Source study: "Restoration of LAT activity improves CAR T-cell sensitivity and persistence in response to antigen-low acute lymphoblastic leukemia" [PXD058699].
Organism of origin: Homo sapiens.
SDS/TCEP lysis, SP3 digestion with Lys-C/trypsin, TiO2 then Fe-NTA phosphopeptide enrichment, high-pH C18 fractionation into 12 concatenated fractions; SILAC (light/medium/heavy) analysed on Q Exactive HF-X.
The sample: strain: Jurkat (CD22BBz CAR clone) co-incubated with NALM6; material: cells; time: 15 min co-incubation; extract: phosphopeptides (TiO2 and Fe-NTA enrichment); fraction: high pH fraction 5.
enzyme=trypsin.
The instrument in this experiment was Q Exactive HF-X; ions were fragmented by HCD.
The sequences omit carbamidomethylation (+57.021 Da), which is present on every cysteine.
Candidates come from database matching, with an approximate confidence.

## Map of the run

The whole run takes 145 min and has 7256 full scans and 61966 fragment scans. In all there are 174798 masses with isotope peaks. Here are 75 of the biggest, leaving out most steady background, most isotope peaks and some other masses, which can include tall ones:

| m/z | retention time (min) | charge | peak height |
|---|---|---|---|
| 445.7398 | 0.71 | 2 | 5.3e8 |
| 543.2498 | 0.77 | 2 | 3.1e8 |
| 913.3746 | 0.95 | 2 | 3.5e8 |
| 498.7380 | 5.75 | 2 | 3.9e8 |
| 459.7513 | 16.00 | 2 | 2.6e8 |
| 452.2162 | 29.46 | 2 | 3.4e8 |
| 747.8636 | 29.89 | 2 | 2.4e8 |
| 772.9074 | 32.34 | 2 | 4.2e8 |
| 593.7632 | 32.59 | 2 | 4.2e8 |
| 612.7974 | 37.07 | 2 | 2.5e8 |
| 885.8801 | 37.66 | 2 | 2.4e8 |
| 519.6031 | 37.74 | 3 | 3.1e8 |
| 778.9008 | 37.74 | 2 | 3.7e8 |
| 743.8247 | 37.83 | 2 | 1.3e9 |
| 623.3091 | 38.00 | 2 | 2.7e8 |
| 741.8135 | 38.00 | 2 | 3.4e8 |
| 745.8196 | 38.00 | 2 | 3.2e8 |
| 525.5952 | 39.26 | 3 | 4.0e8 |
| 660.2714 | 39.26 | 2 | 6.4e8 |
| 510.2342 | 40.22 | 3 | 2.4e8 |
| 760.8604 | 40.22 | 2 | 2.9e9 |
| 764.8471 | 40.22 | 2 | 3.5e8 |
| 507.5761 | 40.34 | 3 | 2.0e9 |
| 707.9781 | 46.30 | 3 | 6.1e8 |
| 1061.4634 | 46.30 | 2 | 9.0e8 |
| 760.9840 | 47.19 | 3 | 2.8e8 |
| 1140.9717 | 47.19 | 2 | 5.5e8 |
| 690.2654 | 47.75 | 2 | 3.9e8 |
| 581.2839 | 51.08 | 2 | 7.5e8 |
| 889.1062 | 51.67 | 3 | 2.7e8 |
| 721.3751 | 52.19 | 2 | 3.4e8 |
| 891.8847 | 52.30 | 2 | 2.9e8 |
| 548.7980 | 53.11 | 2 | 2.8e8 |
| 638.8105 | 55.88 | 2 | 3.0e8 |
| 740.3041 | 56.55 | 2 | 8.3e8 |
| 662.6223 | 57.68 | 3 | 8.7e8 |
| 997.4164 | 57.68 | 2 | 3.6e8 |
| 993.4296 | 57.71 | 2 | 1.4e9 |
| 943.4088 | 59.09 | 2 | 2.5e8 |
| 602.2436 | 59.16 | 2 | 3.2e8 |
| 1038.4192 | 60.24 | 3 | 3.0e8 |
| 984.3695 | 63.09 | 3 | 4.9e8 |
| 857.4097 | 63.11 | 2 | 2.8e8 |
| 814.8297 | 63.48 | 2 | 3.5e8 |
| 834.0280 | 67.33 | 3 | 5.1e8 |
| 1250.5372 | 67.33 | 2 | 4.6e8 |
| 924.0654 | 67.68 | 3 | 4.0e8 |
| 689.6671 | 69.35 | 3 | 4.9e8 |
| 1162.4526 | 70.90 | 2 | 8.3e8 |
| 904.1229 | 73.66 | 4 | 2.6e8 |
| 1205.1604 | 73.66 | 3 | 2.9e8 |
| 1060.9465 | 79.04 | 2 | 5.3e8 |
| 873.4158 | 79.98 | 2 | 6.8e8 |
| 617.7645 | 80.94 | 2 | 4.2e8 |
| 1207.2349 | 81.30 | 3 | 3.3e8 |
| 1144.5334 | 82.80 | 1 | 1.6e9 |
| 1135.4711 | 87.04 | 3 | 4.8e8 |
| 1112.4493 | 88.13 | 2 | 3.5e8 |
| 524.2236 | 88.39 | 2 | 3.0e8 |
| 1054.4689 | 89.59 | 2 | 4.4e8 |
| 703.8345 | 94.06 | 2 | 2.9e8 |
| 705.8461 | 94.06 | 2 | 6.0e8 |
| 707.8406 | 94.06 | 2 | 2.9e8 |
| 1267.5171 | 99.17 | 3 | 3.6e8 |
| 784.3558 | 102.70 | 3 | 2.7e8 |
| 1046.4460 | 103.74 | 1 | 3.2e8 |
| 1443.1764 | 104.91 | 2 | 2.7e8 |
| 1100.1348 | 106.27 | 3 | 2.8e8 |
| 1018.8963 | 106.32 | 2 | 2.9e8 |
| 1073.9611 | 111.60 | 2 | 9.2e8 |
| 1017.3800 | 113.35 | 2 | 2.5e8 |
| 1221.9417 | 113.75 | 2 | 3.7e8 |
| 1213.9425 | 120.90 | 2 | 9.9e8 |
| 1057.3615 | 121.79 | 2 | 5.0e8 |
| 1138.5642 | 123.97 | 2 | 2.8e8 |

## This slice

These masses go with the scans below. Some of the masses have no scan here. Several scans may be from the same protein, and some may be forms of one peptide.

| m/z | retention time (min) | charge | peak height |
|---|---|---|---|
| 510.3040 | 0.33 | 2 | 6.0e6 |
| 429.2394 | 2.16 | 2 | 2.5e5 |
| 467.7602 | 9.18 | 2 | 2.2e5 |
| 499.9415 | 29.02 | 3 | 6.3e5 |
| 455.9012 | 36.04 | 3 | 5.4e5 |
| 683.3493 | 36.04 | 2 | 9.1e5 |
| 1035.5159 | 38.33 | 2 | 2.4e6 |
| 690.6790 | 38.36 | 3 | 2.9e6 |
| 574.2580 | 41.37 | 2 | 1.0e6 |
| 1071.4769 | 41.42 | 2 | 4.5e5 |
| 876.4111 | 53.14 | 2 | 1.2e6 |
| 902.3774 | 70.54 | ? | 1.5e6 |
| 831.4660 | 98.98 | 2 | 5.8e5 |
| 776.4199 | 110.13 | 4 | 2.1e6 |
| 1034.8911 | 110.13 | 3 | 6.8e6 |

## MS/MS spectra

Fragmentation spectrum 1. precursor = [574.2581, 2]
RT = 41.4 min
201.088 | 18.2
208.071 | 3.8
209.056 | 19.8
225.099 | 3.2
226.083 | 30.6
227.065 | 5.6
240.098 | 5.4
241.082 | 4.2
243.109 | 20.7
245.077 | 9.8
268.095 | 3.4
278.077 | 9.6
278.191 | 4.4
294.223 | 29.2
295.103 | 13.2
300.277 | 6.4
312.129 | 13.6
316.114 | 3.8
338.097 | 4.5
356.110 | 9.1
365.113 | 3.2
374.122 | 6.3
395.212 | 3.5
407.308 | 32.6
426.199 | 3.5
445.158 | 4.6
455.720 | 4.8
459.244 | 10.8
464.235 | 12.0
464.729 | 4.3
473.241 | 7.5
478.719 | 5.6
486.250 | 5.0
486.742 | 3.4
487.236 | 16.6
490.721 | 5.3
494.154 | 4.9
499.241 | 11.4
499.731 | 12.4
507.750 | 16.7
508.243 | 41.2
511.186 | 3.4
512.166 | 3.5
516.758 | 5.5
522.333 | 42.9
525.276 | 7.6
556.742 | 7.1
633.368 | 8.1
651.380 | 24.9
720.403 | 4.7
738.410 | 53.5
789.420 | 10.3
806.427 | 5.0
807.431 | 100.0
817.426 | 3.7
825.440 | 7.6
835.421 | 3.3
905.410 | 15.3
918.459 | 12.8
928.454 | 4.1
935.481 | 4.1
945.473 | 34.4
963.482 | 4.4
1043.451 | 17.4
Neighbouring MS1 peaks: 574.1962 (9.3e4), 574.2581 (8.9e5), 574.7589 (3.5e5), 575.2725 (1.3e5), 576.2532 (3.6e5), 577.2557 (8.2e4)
Call: NQS[Phospho]SEDILR[Label:13C(6)]
Match probability: 99%
Next best: none
From: Apoptosis-stimulating of p53 protein 2 (TP53BP2, Q13625)
What each peak is: b2-H2O (225.10), b2-NH3 (226.08), internal-ED-H2O (227.07), b2 (243.11), internal-ED (245.08), y2 (294.22), b3-H3PO4 (312.13), y3 (407.31), y4 (522.33), prec-H3PO4++ (525.28), y5-H2O (633.37), y5 (651.38), y6-H2O (720.40), y6 (738.41), y7-H3PO4 (807.43), y7 (905.41)

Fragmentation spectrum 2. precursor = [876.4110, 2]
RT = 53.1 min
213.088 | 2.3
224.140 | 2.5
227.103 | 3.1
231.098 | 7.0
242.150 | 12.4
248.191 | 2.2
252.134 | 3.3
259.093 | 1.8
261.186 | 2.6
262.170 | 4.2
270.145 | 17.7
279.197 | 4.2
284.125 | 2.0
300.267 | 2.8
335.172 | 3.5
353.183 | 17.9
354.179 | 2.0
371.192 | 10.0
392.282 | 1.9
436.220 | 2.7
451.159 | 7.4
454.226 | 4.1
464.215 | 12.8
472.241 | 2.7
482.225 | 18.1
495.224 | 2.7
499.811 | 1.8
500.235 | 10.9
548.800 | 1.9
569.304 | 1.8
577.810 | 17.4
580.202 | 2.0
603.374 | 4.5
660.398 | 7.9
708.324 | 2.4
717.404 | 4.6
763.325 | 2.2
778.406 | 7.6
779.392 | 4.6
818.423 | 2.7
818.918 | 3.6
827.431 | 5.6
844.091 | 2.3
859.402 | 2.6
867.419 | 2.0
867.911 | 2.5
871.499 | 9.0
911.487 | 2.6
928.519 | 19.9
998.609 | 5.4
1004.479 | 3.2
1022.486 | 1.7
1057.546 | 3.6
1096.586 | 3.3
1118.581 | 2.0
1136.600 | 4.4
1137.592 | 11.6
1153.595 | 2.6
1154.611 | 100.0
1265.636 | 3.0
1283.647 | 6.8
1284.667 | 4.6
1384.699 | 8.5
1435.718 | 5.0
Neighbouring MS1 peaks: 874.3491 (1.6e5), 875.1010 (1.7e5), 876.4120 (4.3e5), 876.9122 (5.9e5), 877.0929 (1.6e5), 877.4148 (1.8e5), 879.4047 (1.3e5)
Call: SS[Phospho]ITEPEGPNGPNIQK[Label:2H(4)]
Match probability: 65%
Next best: S[Phospho]SITEPEGPNGPNIQK[Label:2H(4)], probability 30%
From: Apoptosis-stimulating of p53 protein 2 (TP53BP2, Q13625)
What each peak is under the best match: internal-TE-H2O (213.09), internal-EP (227.10), internal-TE (231.10), internal-IQ (242.15), y2-H2O (261.19), y2-NH3 (262.17), b3-H3PO4 (270.15), y2 (279.20), internal-PEG (284.13), b4-H3PO4 (371.19), y3 (392.28), b4-H2O (451.16), b5-H3PO4 (500.24), y11-NH3++ (569.30), y11++ (577.81), b5-H2O (580.20), y5 (603.37), y6 (660.40), prec-H3PO4++ (827.43), prec-H2O++ (867.42), prec-NH3++ (867.91), y8 (871.50), y9-NH3 (911.49), y9 (928.52), y10 (1057.55), y11-H2O (1136.60), y11-NH3 (1137.59), y11 (1154.61), y12-H2O (1265.64), y12 (1283.65), y13 (1384.70)

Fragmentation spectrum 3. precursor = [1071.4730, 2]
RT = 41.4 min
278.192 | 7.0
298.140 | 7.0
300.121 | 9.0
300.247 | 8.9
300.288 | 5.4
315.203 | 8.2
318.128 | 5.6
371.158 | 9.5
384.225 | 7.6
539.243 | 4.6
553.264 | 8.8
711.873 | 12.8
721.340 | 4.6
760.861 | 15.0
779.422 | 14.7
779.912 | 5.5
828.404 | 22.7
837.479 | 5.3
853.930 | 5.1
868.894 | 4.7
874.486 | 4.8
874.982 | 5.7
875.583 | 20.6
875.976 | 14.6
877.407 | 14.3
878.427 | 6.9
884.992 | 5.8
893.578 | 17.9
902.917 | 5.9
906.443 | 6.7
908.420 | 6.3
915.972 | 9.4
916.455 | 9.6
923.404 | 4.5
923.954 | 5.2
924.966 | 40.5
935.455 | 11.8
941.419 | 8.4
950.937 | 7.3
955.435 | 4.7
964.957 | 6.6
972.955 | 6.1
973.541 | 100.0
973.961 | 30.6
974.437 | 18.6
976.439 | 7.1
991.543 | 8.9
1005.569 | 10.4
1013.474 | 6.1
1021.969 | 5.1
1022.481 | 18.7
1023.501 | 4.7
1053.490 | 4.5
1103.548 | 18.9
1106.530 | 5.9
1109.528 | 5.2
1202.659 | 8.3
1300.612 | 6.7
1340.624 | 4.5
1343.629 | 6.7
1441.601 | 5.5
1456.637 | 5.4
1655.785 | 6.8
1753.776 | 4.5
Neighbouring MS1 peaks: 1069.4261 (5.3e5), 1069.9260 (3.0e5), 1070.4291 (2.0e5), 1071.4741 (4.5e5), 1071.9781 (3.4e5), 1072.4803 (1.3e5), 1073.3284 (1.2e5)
Call: SETAPAETAT[Phospho]PAPVEKS[Phospho]PAK
Match probability: 70%
Next best: SETAPAET[Phospho]ATPAPVEKS[Phospho]PAK, probability 15%
From: Histone H1.5 (H1-5, P16401)
What each peak is under the best match: internal-PAE (298.14), b3-H2O (300.12), y3 (315.20), b3 (318.13), b4-H2O (371.16), y4-H3PO4 (384.23), b6-H2O (539.24), y6-H2O (721.34), y16-H3PO4++ (828.40), y8-H3PO4 (837.48), y16-NH3++ (868.89), y16++ (877.41), y8 (935.46), b10-H3PO4 (941.42), y10-H3PO4 (1005.57), prec-H3PO4++ (1022.48), y10 (1103.55), b12-H3PO4 (1109.53), y13 (1456.64), y16-H3PO4 (1655.79), y16 (1753.78)

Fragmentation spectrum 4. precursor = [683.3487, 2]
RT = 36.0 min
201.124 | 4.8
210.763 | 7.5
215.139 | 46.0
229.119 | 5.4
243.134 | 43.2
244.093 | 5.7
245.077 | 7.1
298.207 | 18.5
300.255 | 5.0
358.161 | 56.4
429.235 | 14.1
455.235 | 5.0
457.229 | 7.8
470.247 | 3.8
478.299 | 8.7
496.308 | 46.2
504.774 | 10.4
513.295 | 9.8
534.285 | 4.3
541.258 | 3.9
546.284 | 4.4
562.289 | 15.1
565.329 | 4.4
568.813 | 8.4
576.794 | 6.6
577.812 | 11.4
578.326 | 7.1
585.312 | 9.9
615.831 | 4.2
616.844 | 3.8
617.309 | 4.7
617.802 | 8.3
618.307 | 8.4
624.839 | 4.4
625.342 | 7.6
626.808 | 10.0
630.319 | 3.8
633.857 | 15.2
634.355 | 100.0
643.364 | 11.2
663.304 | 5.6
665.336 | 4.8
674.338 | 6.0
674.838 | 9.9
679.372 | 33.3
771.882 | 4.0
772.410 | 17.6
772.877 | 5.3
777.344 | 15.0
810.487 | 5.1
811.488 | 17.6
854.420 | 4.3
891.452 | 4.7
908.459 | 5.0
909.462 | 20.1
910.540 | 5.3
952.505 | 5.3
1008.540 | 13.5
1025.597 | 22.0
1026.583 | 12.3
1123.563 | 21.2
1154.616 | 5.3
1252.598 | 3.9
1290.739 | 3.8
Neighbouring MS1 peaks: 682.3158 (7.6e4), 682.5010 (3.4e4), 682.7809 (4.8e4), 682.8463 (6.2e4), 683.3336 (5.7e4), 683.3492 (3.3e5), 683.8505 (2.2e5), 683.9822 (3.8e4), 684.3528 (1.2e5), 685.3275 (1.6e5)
Call: LEDVK[Label:2H(4)]NS[Phospho]PTFK[Label:2H(4)]
Match probability: 99%
Next best: none
From: Tumor protein D52 (TPD52, P55327)
What each peak is: a2 (215.14), b2 (243.13), internal-ED (245.08), y2 (298.21), b3 (358.16), a4 (429.24), y7++ (455.24), b4 (457.23), y4-H2O (478.30), y4 (496.31), y8++ (504.77), y9-H3PO4++ (513.30), y9++ (562.29), y5-H3PO4 (565.33), y10-H3PO4++ (577.81), y10-H2O++ (617.80), y10-H2O++ M+1 (618.31), y10++ (626.81), prec-H3PO4++ (634.36), y5 (663.30), prec-H2O++ (674.34), prec-NH3++ (674.84), y6-H3PO4 (679.37), b7-H3PO4 (772.41), y6 (777.34), y7-H3PO4 (811.49), y7-H2O (891.45), y7 (909.46), y8 (1008.54), y9-H3PO4 (1025.60), y9 (1123.56), y10-H3PO4 (1154.62), y10 (1252.60)

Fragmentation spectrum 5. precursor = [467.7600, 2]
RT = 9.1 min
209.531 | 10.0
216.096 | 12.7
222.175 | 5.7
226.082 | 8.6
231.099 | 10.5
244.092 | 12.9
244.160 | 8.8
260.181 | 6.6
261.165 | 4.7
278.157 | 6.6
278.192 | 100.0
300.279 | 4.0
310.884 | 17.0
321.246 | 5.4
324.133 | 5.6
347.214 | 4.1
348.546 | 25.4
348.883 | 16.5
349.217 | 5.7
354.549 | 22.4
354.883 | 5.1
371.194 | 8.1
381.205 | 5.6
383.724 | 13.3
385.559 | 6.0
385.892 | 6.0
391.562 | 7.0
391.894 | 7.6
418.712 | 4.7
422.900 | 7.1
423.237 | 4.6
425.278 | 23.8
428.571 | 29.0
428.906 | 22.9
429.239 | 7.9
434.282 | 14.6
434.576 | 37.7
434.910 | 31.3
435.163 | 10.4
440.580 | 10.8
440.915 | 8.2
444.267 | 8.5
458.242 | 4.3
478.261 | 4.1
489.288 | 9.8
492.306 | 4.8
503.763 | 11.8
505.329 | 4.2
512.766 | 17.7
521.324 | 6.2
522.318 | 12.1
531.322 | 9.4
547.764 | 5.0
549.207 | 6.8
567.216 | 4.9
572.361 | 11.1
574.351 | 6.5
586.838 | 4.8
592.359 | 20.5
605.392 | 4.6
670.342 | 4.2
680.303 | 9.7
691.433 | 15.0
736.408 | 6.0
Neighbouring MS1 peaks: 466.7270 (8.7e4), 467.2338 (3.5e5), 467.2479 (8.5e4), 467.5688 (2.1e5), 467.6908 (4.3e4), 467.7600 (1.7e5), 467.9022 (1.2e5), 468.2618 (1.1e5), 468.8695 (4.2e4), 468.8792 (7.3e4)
Call: NEVAAEVAK[Label:2H(4)]
Match probability: 70%
Next best: none
From: Methionine--tRNA ligase, cytoplasmic (MARS1, P56192), if the peptide is right
What each peak is: a2 (216.10), y2 (222.18), b2-H2O (226.08), b2 (244.09), y5++ (261.17), y3 (321.25), y5 (521.32), y6-H2O (574.35), y6 (592.36), y7 (691.43)

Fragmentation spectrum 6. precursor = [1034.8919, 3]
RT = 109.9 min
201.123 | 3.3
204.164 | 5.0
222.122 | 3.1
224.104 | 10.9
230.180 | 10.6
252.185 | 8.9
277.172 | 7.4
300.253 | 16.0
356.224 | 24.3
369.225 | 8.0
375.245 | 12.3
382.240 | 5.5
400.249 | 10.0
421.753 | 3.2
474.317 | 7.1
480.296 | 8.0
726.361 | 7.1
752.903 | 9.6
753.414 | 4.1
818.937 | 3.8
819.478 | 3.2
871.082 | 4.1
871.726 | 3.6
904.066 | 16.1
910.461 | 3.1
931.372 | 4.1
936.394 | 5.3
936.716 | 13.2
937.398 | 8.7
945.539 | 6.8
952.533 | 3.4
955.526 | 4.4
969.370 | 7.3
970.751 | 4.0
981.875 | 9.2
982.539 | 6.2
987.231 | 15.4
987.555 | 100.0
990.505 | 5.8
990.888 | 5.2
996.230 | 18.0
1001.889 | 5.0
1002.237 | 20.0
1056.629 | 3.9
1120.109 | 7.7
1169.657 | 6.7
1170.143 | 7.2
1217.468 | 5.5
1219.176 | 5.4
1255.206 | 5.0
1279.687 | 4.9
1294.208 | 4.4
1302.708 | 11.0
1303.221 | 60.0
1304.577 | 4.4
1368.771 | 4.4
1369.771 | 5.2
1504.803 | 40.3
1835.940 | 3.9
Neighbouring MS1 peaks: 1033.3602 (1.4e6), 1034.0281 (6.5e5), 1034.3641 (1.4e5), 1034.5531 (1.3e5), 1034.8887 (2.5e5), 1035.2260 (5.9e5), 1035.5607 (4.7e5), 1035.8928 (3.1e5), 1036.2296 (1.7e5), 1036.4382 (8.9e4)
Call: TS[Phospho]PK[Label:2H(4)]PAVVETVTTAK[Label:2H(4)]PQQIQALMDEVTK[Label:2H(4)]
Match probability: 50%
Next best: T[Phospho]SPK[Label:2H(4)]PAVVETVTTAK[Label:2H(4)]PQQIQALMDEVTK[Label:2H(4)], probability 40%
From: Methionine--tRNA ligase, cytoplasmic (MARS1, P56192)
What each peak is under the best match: y2 (252.19), b4-H3PO4 (400.25), y4 (480.30), y6 (726.36), y13++ (752.90), y26+++ (945.54), y17++ (955.53), prec-H3PO4+++ (1002.24), y20++ (1120.11), y22++ (1219.18), y11 (1279.69), y24-H2O++ (1294.21), y24++ (1303.22), b14-H3PO4 (1368.77), b14-H3PO4 M+1 (1369.77), y13 (1504.80)

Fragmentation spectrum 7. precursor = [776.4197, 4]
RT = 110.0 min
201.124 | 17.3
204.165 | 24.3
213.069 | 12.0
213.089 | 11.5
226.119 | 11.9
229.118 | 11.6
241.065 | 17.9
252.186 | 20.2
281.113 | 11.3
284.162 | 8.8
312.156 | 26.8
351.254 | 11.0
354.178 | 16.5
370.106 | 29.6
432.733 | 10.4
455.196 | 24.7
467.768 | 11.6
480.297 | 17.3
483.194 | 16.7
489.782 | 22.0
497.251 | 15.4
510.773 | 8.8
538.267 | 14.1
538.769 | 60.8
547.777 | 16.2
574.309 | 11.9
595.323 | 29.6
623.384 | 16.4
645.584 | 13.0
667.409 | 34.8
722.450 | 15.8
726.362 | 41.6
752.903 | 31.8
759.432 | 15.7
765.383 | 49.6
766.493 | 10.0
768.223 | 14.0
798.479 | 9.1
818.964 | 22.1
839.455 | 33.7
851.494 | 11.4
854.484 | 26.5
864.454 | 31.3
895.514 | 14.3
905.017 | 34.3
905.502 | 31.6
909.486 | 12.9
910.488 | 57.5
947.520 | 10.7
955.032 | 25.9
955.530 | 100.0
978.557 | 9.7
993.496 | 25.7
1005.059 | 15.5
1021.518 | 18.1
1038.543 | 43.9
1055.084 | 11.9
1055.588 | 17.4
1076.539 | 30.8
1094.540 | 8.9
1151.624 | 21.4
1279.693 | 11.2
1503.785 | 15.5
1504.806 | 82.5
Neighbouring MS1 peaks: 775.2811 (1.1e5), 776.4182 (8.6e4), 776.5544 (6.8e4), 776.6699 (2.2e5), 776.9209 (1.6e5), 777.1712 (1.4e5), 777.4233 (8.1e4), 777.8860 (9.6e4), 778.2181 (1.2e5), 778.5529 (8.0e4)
Call: TS[Phospho]PK[Label:2H(4)]PAVVETVTTAK[Label:2H(4)]PQQIQALMDEVTK[Label:2H(4)]
Match probability: 85%
Next best: T[Phospho]SPK[Label:2H(4)]PAVVETVTTAK[Label:2H(4)]PQQIQALMDEVTK[Label:2H(4)], probability 10%
From: Methionine--tRNA ligase, cytoplasmic (MARS1, P56192)
What each peak is under the best match: internal-TV (201.12), internal-AK[Label:2H(4)] (204.17), internal-PQ (226.12), internal-VE (229.12), y2 (252.19), y3 (351.25), internal-PQQ (354.18), b8++ (432.73), y4 (480.30), b9++ (497.25), y9-H2O++ (510.77), b10-H2O++ (538.77), b10++ (547.78), y5 (595.32), b7-H3PO4 (667.41), y6 (726.36), y13++ (752.90), b7 (765.38), y14++ (818.96), y7 (839.46), y15++ (854.48), b8 (864.45), b9-H3PO4 (895.51), y16++ (905.02), y8 (910.49), y17++ (955.53), b9 (993.50), y18++ (1005.06), y9-NH3 (1021.52), y9 (1038.54), y19++ (1055.59), b10-H2O (1076.54), b10 (1094.54), y10 (1151.62), y11 (1279.69), y13 (1504.81)

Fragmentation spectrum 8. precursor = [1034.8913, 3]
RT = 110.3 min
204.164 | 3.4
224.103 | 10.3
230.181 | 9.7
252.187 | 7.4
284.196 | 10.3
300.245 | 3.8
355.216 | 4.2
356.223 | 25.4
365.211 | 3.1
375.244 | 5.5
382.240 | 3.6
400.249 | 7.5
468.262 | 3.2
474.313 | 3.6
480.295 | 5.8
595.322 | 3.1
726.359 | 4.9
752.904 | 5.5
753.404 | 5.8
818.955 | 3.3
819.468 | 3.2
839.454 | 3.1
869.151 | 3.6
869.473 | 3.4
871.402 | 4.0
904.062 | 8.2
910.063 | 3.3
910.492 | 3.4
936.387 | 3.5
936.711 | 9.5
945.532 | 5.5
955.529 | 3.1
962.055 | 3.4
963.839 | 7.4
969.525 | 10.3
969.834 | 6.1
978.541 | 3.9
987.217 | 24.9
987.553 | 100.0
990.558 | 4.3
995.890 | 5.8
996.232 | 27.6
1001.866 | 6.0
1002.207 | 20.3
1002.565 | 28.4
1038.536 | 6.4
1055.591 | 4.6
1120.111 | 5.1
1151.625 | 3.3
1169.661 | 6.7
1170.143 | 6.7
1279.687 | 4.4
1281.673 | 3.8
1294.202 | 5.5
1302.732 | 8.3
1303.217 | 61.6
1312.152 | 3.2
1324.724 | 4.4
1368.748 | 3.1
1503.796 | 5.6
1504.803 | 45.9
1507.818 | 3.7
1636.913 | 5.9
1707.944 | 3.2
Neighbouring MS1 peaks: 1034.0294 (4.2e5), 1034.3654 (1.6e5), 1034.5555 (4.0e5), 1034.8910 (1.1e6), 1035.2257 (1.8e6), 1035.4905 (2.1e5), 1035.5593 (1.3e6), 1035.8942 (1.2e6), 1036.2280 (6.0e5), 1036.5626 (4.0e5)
The same neutral mass as scan 7, in a different charge state and at about the same time. A modification may sit on another residue here, which would move the fragments between the two sites. The peaks in common include scan 7's y9, y10, y11, y13, y13++, y14++, y17++ and y19++.
Call: T[Phospho]SPK[Label:2H(4)]PAVVETVTTAK[Label:2H(4)]PQQIQALMDEVTK[Label:2H(4)]
Match probability: 55%
Next best: TS[Phospho]PK[Label:2H(4)]PAVVETVTTAK[Label:2H(4)]PQQIQALMDEVTK[Label:2H(4)], probability 45%
From: Methionine--tRNA ligase, cytoplasmic (MARS1, P56192)
What each peak is under the best match: y2 (252.19), b4-H3PO4 (400.25), y4 (480.30), y5 (595.32), y6 (726.36), y13++ (752.90), y13++ M+1 (753.40), y14++ (818.96), y7 (839.45), y8 (910.49), y17++ (955.53), y9 (1038.54), y19++ (1055.59), y20++ (1120.11), y10 (1151.63), y21++ (1169.66), y11 (1279.69), y24-H2O++ (1294.20), y24++ (1303.22), b14-H3PO4 (1368.75), y13 (1504.80), y14 (1636.91), y15 (1707.94)

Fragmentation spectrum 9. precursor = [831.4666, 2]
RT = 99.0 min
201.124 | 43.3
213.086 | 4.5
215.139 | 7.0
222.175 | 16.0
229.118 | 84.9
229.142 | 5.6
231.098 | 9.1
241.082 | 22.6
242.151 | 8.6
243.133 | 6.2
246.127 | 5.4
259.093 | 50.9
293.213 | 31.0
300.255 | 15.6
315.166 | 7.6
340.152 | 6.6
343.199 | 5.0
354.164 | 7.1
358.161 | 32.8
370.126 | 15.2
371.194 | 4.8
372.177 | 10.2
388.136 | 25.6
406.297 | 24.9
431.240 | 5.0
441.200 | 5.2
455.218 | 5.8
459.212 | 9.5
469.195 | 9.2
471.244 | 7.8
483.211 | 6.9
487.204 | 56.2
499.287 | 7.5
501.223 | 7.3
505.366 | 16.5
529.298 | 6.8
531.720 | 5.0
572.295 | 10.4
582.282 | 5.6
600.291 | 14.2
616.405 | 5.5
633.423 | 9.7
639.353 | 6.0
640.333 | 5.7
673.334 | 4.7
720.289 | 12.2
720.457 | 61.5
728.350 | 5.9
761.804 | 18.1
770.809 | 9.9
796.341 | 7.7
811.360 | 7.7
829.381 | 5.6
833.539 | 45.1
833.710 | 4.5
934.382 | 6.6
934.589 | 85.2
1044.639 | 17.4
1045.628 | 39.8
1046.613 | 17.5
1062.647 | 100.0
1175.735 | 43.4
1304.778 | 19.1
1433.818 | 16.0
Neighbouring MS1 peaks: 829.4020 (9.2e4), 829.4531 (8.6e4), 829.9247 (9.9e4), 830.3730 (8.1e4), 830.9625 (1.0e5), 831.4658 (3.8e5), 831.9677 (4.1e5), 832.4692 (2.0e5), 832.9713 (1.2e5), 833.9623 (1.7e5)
Call: VEEEIQTLSQVLAAK[Label:2H(4)]
Match probability: 99%
Next best: none
From: Tumor protein D52 (TPD52, P55327)
What each peak is: a2 (201.12), internal-TL (215.14), y2 (222.18), b2 (229.12), internal-EE-CO (231.10), internal-EE-H2O (241.08), internal-IQ (242.15), internal-EI (243.13), internal-EE (259.09), y3 (293.21), internal-SQV (315.17), b3-H2O (340.15), internal-IQT (343.20), internal-EEI-H2O (354.16), b3 (358.16), internal-EEE-H2O (370.13), internal-EIQ (371.19), internal-EEI (372.18), internal-EEE (388.14), y4 (406.30), a4 (459.21), b4-H2O (469.20), b4 (487.20), internal-EEEI (501.22), y5 (505.37), a5 (572.30), b5-H2O (582.28), b5 (600.29), y6 (633.42), y7 (720.46), b6 (728.35), y8 (833.54), y9 (934.59), y10-H2O (1044.64), y10-NH3 (1045.63), y10 (1062.65), y11 (1175.74), y12 (1304.78), y13 (1433.82)

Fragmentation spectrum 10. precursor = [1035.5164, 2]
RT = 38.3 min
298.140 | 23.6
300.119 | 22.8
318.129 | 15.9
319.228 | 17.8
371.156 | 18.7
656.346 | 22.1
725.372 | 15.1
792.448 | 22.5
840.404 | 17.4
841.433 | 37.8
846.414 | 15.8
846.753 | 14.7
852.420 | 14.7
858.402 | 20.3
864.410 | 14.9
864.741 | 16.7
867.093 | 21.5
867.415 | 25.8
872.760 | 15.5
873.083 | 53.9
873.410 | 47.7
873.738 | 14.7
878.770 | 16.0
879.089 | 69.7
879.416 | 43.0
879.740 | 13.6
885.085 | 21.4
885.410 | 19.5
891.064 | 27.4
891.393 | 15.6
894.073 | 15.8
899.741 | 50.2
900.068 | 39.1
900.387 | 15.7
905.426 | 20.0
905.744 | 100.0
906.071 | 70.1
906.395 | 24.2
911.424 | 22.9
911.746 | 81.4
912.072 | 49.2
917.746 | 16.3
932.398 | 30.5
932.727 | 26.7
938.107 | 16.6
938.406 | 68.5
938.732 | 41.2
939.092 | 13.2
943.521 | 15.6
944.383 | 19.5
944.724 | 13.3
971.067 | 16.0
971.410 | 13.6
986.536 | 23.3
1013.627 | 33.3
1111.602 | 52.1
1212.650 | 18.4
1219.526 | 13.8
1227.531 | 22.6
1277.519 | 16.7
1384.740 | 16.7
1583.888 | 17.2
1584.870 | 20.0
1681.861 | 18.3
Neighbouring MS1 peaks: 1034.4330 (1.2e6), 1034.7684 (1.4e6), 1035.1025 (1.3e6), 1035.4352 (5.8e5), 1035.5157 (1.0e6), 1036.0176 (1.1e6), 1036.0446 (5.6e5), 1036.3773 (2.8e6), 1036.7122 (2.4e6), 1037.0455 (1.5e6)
Call: SETAPAETATPAPVEK[Label:2H(4)]S[Phospho]PAK[Label:2H(4)]
Match probability: 90%
Next best: none
From: Histone H1.5 (H1-5, P16401)
What each peak is: internal-PAE (298.14), b3-H2O (300.12), b3 (318.13), y3 (319.23), b4-H2O (371.16), y16-H3PO4++ (792.45), y16++ (841.43), b17-H2O++ (867.42), y8 (943.52), prec-H3PO4++ (986.54), y10-H3PO4 (1013.63), y10 (1111.60), y11 (1212.65), y13 (1384.74), y16-H3PO4 (1583.89), y16 (1681.86)

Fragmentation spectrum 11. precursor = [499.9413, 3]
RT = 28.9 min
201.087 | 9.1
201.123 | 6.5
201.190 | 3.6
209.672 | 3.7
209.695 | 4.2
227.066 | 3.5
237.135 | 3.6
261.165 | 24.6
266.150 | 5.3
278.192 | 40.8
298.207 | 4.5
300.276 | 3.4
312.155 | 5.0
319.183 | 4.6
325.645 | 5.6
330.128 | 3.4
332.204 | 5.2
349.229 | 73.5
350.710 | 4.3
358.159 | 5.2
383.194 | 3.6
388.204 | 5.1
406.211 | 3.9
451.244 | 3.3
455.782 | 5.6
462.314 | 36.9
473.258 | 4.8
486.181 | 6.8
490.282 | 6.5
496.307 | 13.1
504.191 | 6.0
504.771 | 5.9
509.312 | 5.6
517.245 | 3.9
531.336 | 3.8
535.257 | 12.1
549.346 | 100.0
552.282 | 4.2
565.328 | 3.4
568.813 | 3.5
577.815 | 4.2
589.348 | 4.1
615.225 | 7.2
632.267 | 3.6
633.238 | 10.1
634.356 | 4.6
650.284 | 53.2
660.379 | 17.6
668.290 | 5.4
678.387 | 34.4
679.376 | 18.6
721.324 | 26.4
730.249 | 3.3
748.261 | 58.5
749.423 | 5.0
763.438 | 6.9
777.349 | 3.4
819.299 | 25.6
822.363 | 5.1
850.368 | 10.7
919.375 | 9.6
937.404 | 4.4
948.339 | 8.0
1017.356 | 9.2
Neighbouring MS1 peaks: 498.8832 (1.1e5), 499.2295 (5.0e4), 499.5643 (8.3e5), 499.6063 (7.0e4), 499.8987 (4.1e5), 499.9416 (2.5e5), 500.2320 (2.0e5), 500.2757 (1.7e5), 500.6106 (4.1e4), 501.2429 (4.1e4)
Against scan 4, this peptide measures about 132.12 Da heavier. The peaks in common include scan 4's y2, y4, y6 and y8++. Moved by the same mass: scan 4's b3 to 490.28 (b4 here), b4 to 589.35 (b5 here).
Call: K[Label:2H(4)]LEDVK[Label:2H(4)]NS[Phospho]PTFK[Label:2H(4)]
Match probability: 90%
Next best: none
From: Tumor protein D52 (TPD52, P55327)
What each peak is: y2 (298.21), y8-H3PO4++ (455.78), b4-NH3 (473.26), b4 (490.28), y4 (496.31), y8++ (504.77), y5-H3PO4 (565.33), y10-H3PO4++ (577.82), b5 (589.35), y11-H3PO4++ (634.36), y6-H3PO4 (679.38), y6 (777.35)

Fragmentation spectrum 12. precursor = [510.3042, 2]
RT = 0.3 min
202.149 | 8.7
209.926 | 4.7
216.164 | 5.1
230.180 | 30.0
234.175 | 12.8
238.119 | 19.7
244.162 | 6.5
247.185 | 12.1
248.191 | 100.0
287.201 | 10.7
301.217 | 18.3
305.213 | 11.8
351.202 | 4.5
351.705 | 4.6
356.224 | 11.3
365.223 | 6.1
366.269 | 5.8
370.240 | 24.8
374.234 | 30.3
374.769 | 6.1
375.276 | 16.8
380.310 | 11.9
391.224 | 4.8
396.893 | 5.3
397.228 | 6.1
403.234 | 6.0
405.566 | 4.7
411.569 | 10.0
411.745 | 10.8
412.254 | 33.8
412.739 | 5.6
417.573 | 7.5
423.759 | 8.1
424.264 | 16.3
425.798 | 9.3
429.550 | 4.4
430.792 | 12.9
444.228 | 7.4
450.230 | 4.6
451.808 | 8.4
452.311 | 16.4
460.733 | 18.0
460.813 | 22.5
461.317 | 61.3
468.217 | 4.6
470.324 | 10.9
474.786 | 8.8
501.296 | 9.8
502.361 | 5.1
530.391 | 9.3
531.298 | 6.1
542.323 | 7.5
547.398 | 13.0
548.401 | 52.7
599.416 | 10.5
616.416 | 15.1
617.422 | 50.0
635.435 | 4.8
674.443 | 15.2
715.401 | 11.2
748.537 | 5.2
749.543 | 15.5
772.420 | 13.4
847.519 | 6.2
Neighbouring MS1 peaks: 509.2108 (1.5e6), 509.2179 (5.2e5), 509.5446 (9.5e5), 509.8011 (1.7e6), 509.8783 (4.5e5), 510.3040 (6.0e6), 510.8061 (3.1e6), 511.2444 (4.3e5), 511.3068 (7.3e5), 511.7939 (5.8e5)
Call: ATK[Label:2H(4)]S[Phospho]PAK[Label:2H(4)]PK[Label:2H(4)]
Match probability: 99%
Next best: none
From: Histone H1.5 (H1-5, P16401)
What each peak is: internal-TK[Label:2H(4)]-H2O (216.16), y2-H2O (230.18), internal-TK[Label:2H(4)] (234.18), y2 (248.19), b3-H2O (287.20), internal-PAK[Label:2H(4)] (301.22), b3 (305.21), b4-H3PO4 (374.23), y7-H3PO4++ (375.28), y3 (380.31), y7++ (424.26), y8-H3PO4++ (425.80), prec-H3PO4++ (461.32), internal-K[Label:2H(4)]S[Phospho]PA (468.22), y8++ (474.79), prec-H2O++ (501.30), b6-H3PO4 (542.32), y5 (548.40), y6-H3PO4 (617.42), b7-H3PO4 (674.44), y6 (715.40), y7-H3PO4 (749.54), b7 (772.42), y7 (847.52)

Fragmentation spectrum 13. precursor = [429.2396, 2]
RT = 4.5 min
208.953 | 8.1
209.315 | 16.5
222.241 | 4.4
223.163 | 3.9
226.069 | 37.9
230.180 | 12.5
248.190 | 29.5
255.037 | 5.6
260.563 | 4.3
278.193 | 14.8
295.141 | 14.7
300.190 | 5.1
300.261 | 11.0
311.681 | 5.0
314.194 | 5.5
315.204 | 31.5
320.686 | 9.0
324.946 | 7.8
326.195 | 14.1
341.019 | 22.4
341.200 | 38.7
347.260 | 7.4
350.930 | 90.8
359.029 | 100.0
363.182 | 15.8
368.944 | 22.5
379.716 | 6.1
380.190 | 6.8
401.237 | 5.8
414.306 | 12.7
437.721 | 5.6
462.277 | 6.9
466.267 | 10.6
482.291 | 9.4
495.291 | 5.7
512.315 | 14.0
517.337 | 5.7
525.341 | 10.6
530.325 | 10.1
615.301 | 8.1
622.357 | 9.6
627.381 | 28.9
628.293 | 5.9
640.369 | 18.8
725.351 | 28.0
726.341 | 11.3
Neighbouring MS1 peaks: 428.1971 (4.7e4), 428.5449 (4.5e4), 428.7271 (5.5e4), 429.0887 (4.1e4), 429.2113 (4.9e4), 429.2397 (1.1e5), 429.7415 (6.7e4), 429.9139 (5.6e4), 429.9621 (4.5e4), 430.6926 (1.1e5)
Call: K[Label:2H(4)]PAGAT[Phospho]PK[Label:2H(4)]
Match probability: 40%
Next best: none
From: Histone H1.5 (H1-5, P16401), if the peptide is right
What each peak is: b2 (230.18), y2 (248.19), y7-H3PO4++ (314.19), y7++ (363.18), b6-H3PO4 (512.32), y6-H3PO4 (530.33), y7-H3PO4 (627.38), y7 (725.35)

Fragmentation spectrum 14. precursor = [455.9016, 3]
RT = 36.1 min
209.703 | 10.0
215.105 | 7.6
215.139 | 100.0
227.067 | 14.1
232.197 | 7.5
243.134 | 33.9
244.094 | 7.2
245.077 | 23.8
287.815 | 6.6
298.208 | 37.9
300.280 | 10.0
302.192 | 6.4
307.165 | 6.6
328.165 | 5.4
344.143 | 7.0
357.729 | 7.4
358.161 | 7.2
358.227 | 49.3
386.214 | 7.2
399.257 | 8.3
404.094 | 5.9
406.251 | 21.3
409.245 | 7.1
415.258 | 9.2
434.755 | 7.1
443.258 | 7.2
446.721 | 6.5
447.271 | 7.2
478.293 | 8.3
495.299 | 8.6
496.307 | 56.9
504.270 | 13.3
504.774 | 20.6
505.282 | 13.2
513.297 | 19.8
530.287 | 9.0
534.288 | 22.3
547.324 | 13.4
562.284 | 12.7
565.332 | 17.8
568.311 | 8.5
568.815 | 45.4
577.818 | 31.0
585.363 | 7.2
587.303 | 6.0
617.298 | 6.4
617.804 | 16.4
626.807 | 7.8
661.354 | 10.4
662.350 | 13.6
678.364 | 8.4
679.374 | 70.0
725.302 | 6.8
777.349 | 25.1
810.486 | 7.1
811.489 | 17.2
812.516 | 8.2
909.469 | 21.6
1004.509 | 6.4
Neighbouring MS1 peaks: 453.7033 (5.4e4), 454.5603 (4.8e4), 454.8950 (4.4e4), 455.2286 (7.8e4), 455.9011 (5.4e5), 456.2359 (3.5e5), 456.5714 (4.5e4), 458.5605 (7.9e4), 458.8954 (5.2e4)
Same neutral mass as scan 4, in a different charge state and at about the same time. Shared peaks include that scan's b3, y2, y4, y6, y7, y8++, y9++ and y10++.
Call: LEDVK[Label:2H(4)]NS[Phospho]PTFK[Label:2H(4)]
Match probability: 99%
Next best: none
From: Tumor protein D52 (TPD52, P55327)
What each peak is: internal-DV (215.11), a2 (215.14), internal-ED-H2O (227.07), internal-VK[Label:2H(4)] (232.20), b2 (243.13), internal-ED (245.08), y2 (298.21), internal-EDV (344.14), b3 (358.16), y3 (399.26), y7-H3PO4++ (406.25), y7-NH3++ (446.72), y4-H2O (478.29), y4 (496.31), y8++ (504.77), y9-H3PO4++ (513.30), y9++ (562.28), y5-H3PO4 (565.33), y10-H3PO4++ (577.82), y10-H2O++ (617.80), y10++ (626.81), y6-H3PO4 (679.37), y6 (777.35), y7-H3PO4 (811.49), y7 (909.47)

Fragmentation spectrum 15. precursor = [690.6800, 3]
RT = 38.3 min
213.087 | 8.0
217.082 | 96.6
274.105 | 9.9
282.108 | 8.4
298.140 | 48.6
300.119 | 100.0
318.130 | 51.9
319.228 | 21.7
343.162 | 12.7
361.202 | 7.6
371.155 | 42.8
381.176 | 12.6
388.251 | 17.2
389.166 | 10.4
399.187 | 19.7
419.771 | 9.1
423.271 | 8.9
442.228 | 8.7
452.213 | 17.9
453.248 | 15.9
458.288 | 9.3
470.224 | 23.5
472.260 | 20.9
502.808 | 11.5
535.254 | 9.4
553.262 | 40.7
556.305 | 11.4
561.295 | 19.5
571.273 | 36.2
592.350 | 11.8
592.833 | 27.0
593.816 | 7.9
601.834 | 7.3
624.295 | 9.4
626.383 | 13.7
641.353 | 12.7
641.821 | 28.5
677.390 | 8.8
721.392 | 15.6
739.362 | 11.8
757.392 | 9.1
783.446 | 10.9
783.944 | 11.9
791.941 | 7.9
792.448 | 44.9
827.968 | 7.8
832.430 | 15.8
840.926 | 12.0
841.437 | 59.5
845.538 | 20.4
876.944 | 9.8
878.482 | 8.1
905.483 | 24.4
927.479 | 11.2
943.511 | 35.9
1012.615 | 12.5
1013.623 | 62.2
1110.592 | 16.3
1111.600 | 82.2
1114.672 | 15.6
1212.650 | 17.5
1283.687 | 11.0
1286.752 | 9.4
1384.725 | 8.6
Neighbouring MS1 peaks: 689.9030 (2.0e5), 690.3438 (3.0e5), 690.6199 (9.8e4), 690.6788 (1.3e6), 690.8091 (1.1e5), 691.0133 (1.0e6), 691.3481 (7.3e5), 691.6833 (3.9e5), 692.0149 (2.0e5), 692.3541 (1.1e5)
Same neutral mass as scan 10, in a different charge state and at about the same time. The peaks in common include that scan's b3, y3, y8, y10, y11, y13 and y16++.
Call: SETAPAETATPAPVEK[Label:2H(4)]S[Phospho]PAK[Label:2H(4)]
Match probability: 99%
Next best: none
From: Histone H1.5 (H1-5, P16401)
What each peak is: b2 (217.08), internal-PAE (298.14), b3-H2O (300.12), b3 (318.13), y3 (319.23), b4-H2O (371.16), y4-H3PO4 (388.25), b4 (389.17), internal-ETAP (399.19), y8-H3PO4++ (423.27), internal-PVEK[Label:2H(4)] (458.29), internal-PAETA (470.22), y8++ (472.26), y10++ (556.31), internal-PAETAT (571.27), internal-PAPVEK[Label:2H(4)] (626.38), y14++ (757.39), y16-H3PO4++ (792.45), y17-H3PO4++ (827.97), y16-H2O++ (832.43), y16++ (841.44), y8-H3PO4 (845.54), y18++ (927.48), y8 (943.51), y10-H3PO4 (1013.62), y10 (1111.60), y11-H3PO4 (1114.67), y11 (1212.65), y12 (1283.69), y13-H3PO4 (1286.75), y13 (1384.73)

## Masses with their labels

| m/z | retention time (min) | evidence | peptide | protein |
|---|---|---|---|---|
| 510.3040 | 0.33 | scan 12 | ATK[Label:2H(4)]S[Phospho]PAK[Label:2H(4)]PK[Label:2H(4)] | H1-5 |
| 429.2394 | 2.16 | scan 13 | K[Label:2H(4)]PAGAT[Phospho]PK[Label:2H(4)] (only a guess) | H1-5, if the peptide is right |
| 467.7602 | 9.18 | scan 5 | NEVAAEVAK[Label:2H(4)] (uncertain) | MARS1, if the peptide is right |
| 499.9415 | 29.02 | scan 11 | K[Label:2H(4)]LEDVK[Label:2H(4)]NS[Phospho]PTFK[Label:2H(4)] | TPD52 |
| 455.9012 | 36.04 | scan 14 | LEDVK[Label:2H(4)]NS[Phospho]PTFK[Label:2H(4)] | TPD52 |
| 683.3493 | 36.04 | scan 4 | LEDVK[Label:2H(4)]NS[Phospho]PTFK[Label:2H(4)] | TPD52 |
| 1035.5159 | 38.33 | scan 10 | SETAPAETATPAPVEK[Label:2H(4)]S[Phospho]PAK[Label:2H(4)] | H1-5 |
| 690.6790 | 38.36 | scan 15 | SETAPAETATPAPVEK[Label:2H(4)]S[Phospho]PAK[Label:2H(4)] | H1-5 |
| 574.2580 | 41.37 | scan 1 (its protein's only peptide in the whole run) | NQS[Phospho]SEDILR[Label:13C(6)] | TP53BP2 (rests on one peptide) |
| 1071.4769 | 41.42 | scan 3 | SETAPAETAT[Phospho]PAPVEKS[Phospho]PAK (site uncertain) | H1-5 |
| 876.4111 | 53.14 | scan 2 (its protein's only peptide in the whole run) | SS[Phospho]ITEPEGPNGPNIQK[Label:2H(4)] (site uncertain) | TP53BP2 (rests on one peptide) |
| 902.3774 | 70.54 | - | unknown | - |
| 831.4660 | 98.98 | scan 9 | VEEEIQTLSQVLAAK[Label:2H(4)] | TPD52 |
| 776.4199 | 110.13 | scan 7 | TS[Phospho]PK[Label:2H(4)]PAVVETVTTAK[Label:2H(4)]PQQIQALMDEVTK[Label:2H(4)] (site uncertain) | MARS1 |
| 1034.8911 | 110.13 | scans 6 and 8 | T[Phospho]SPK[Label:2H(4)]PAVVETVTTAK[Label:2H(4)]PQQIQALMDEVTK[Label:2H(4)] (site uncertain) | MARS1 |

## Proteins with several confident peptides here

- Scans 1 and 2: 2 peptides of Apoptosis-stimulating of p53 protein 2 (TP53BP2, Q13625). These scans cover residues 478-486 and 736-751 of its 1128 residues.
- Scans 3, 10, 12 and 15: 2 peptides of Histone H1.5 (H1-5, P16401). These scans cover residues 2-21 and 186-194 of its 226 residues. Scan 13 may belong here too.
- Scans 4, 9, 11 and 14: 3 peptides of Tumor protein D52 (TPD52, P55327). These scans cover residues 86-100 and 164-175 of its 224 residues.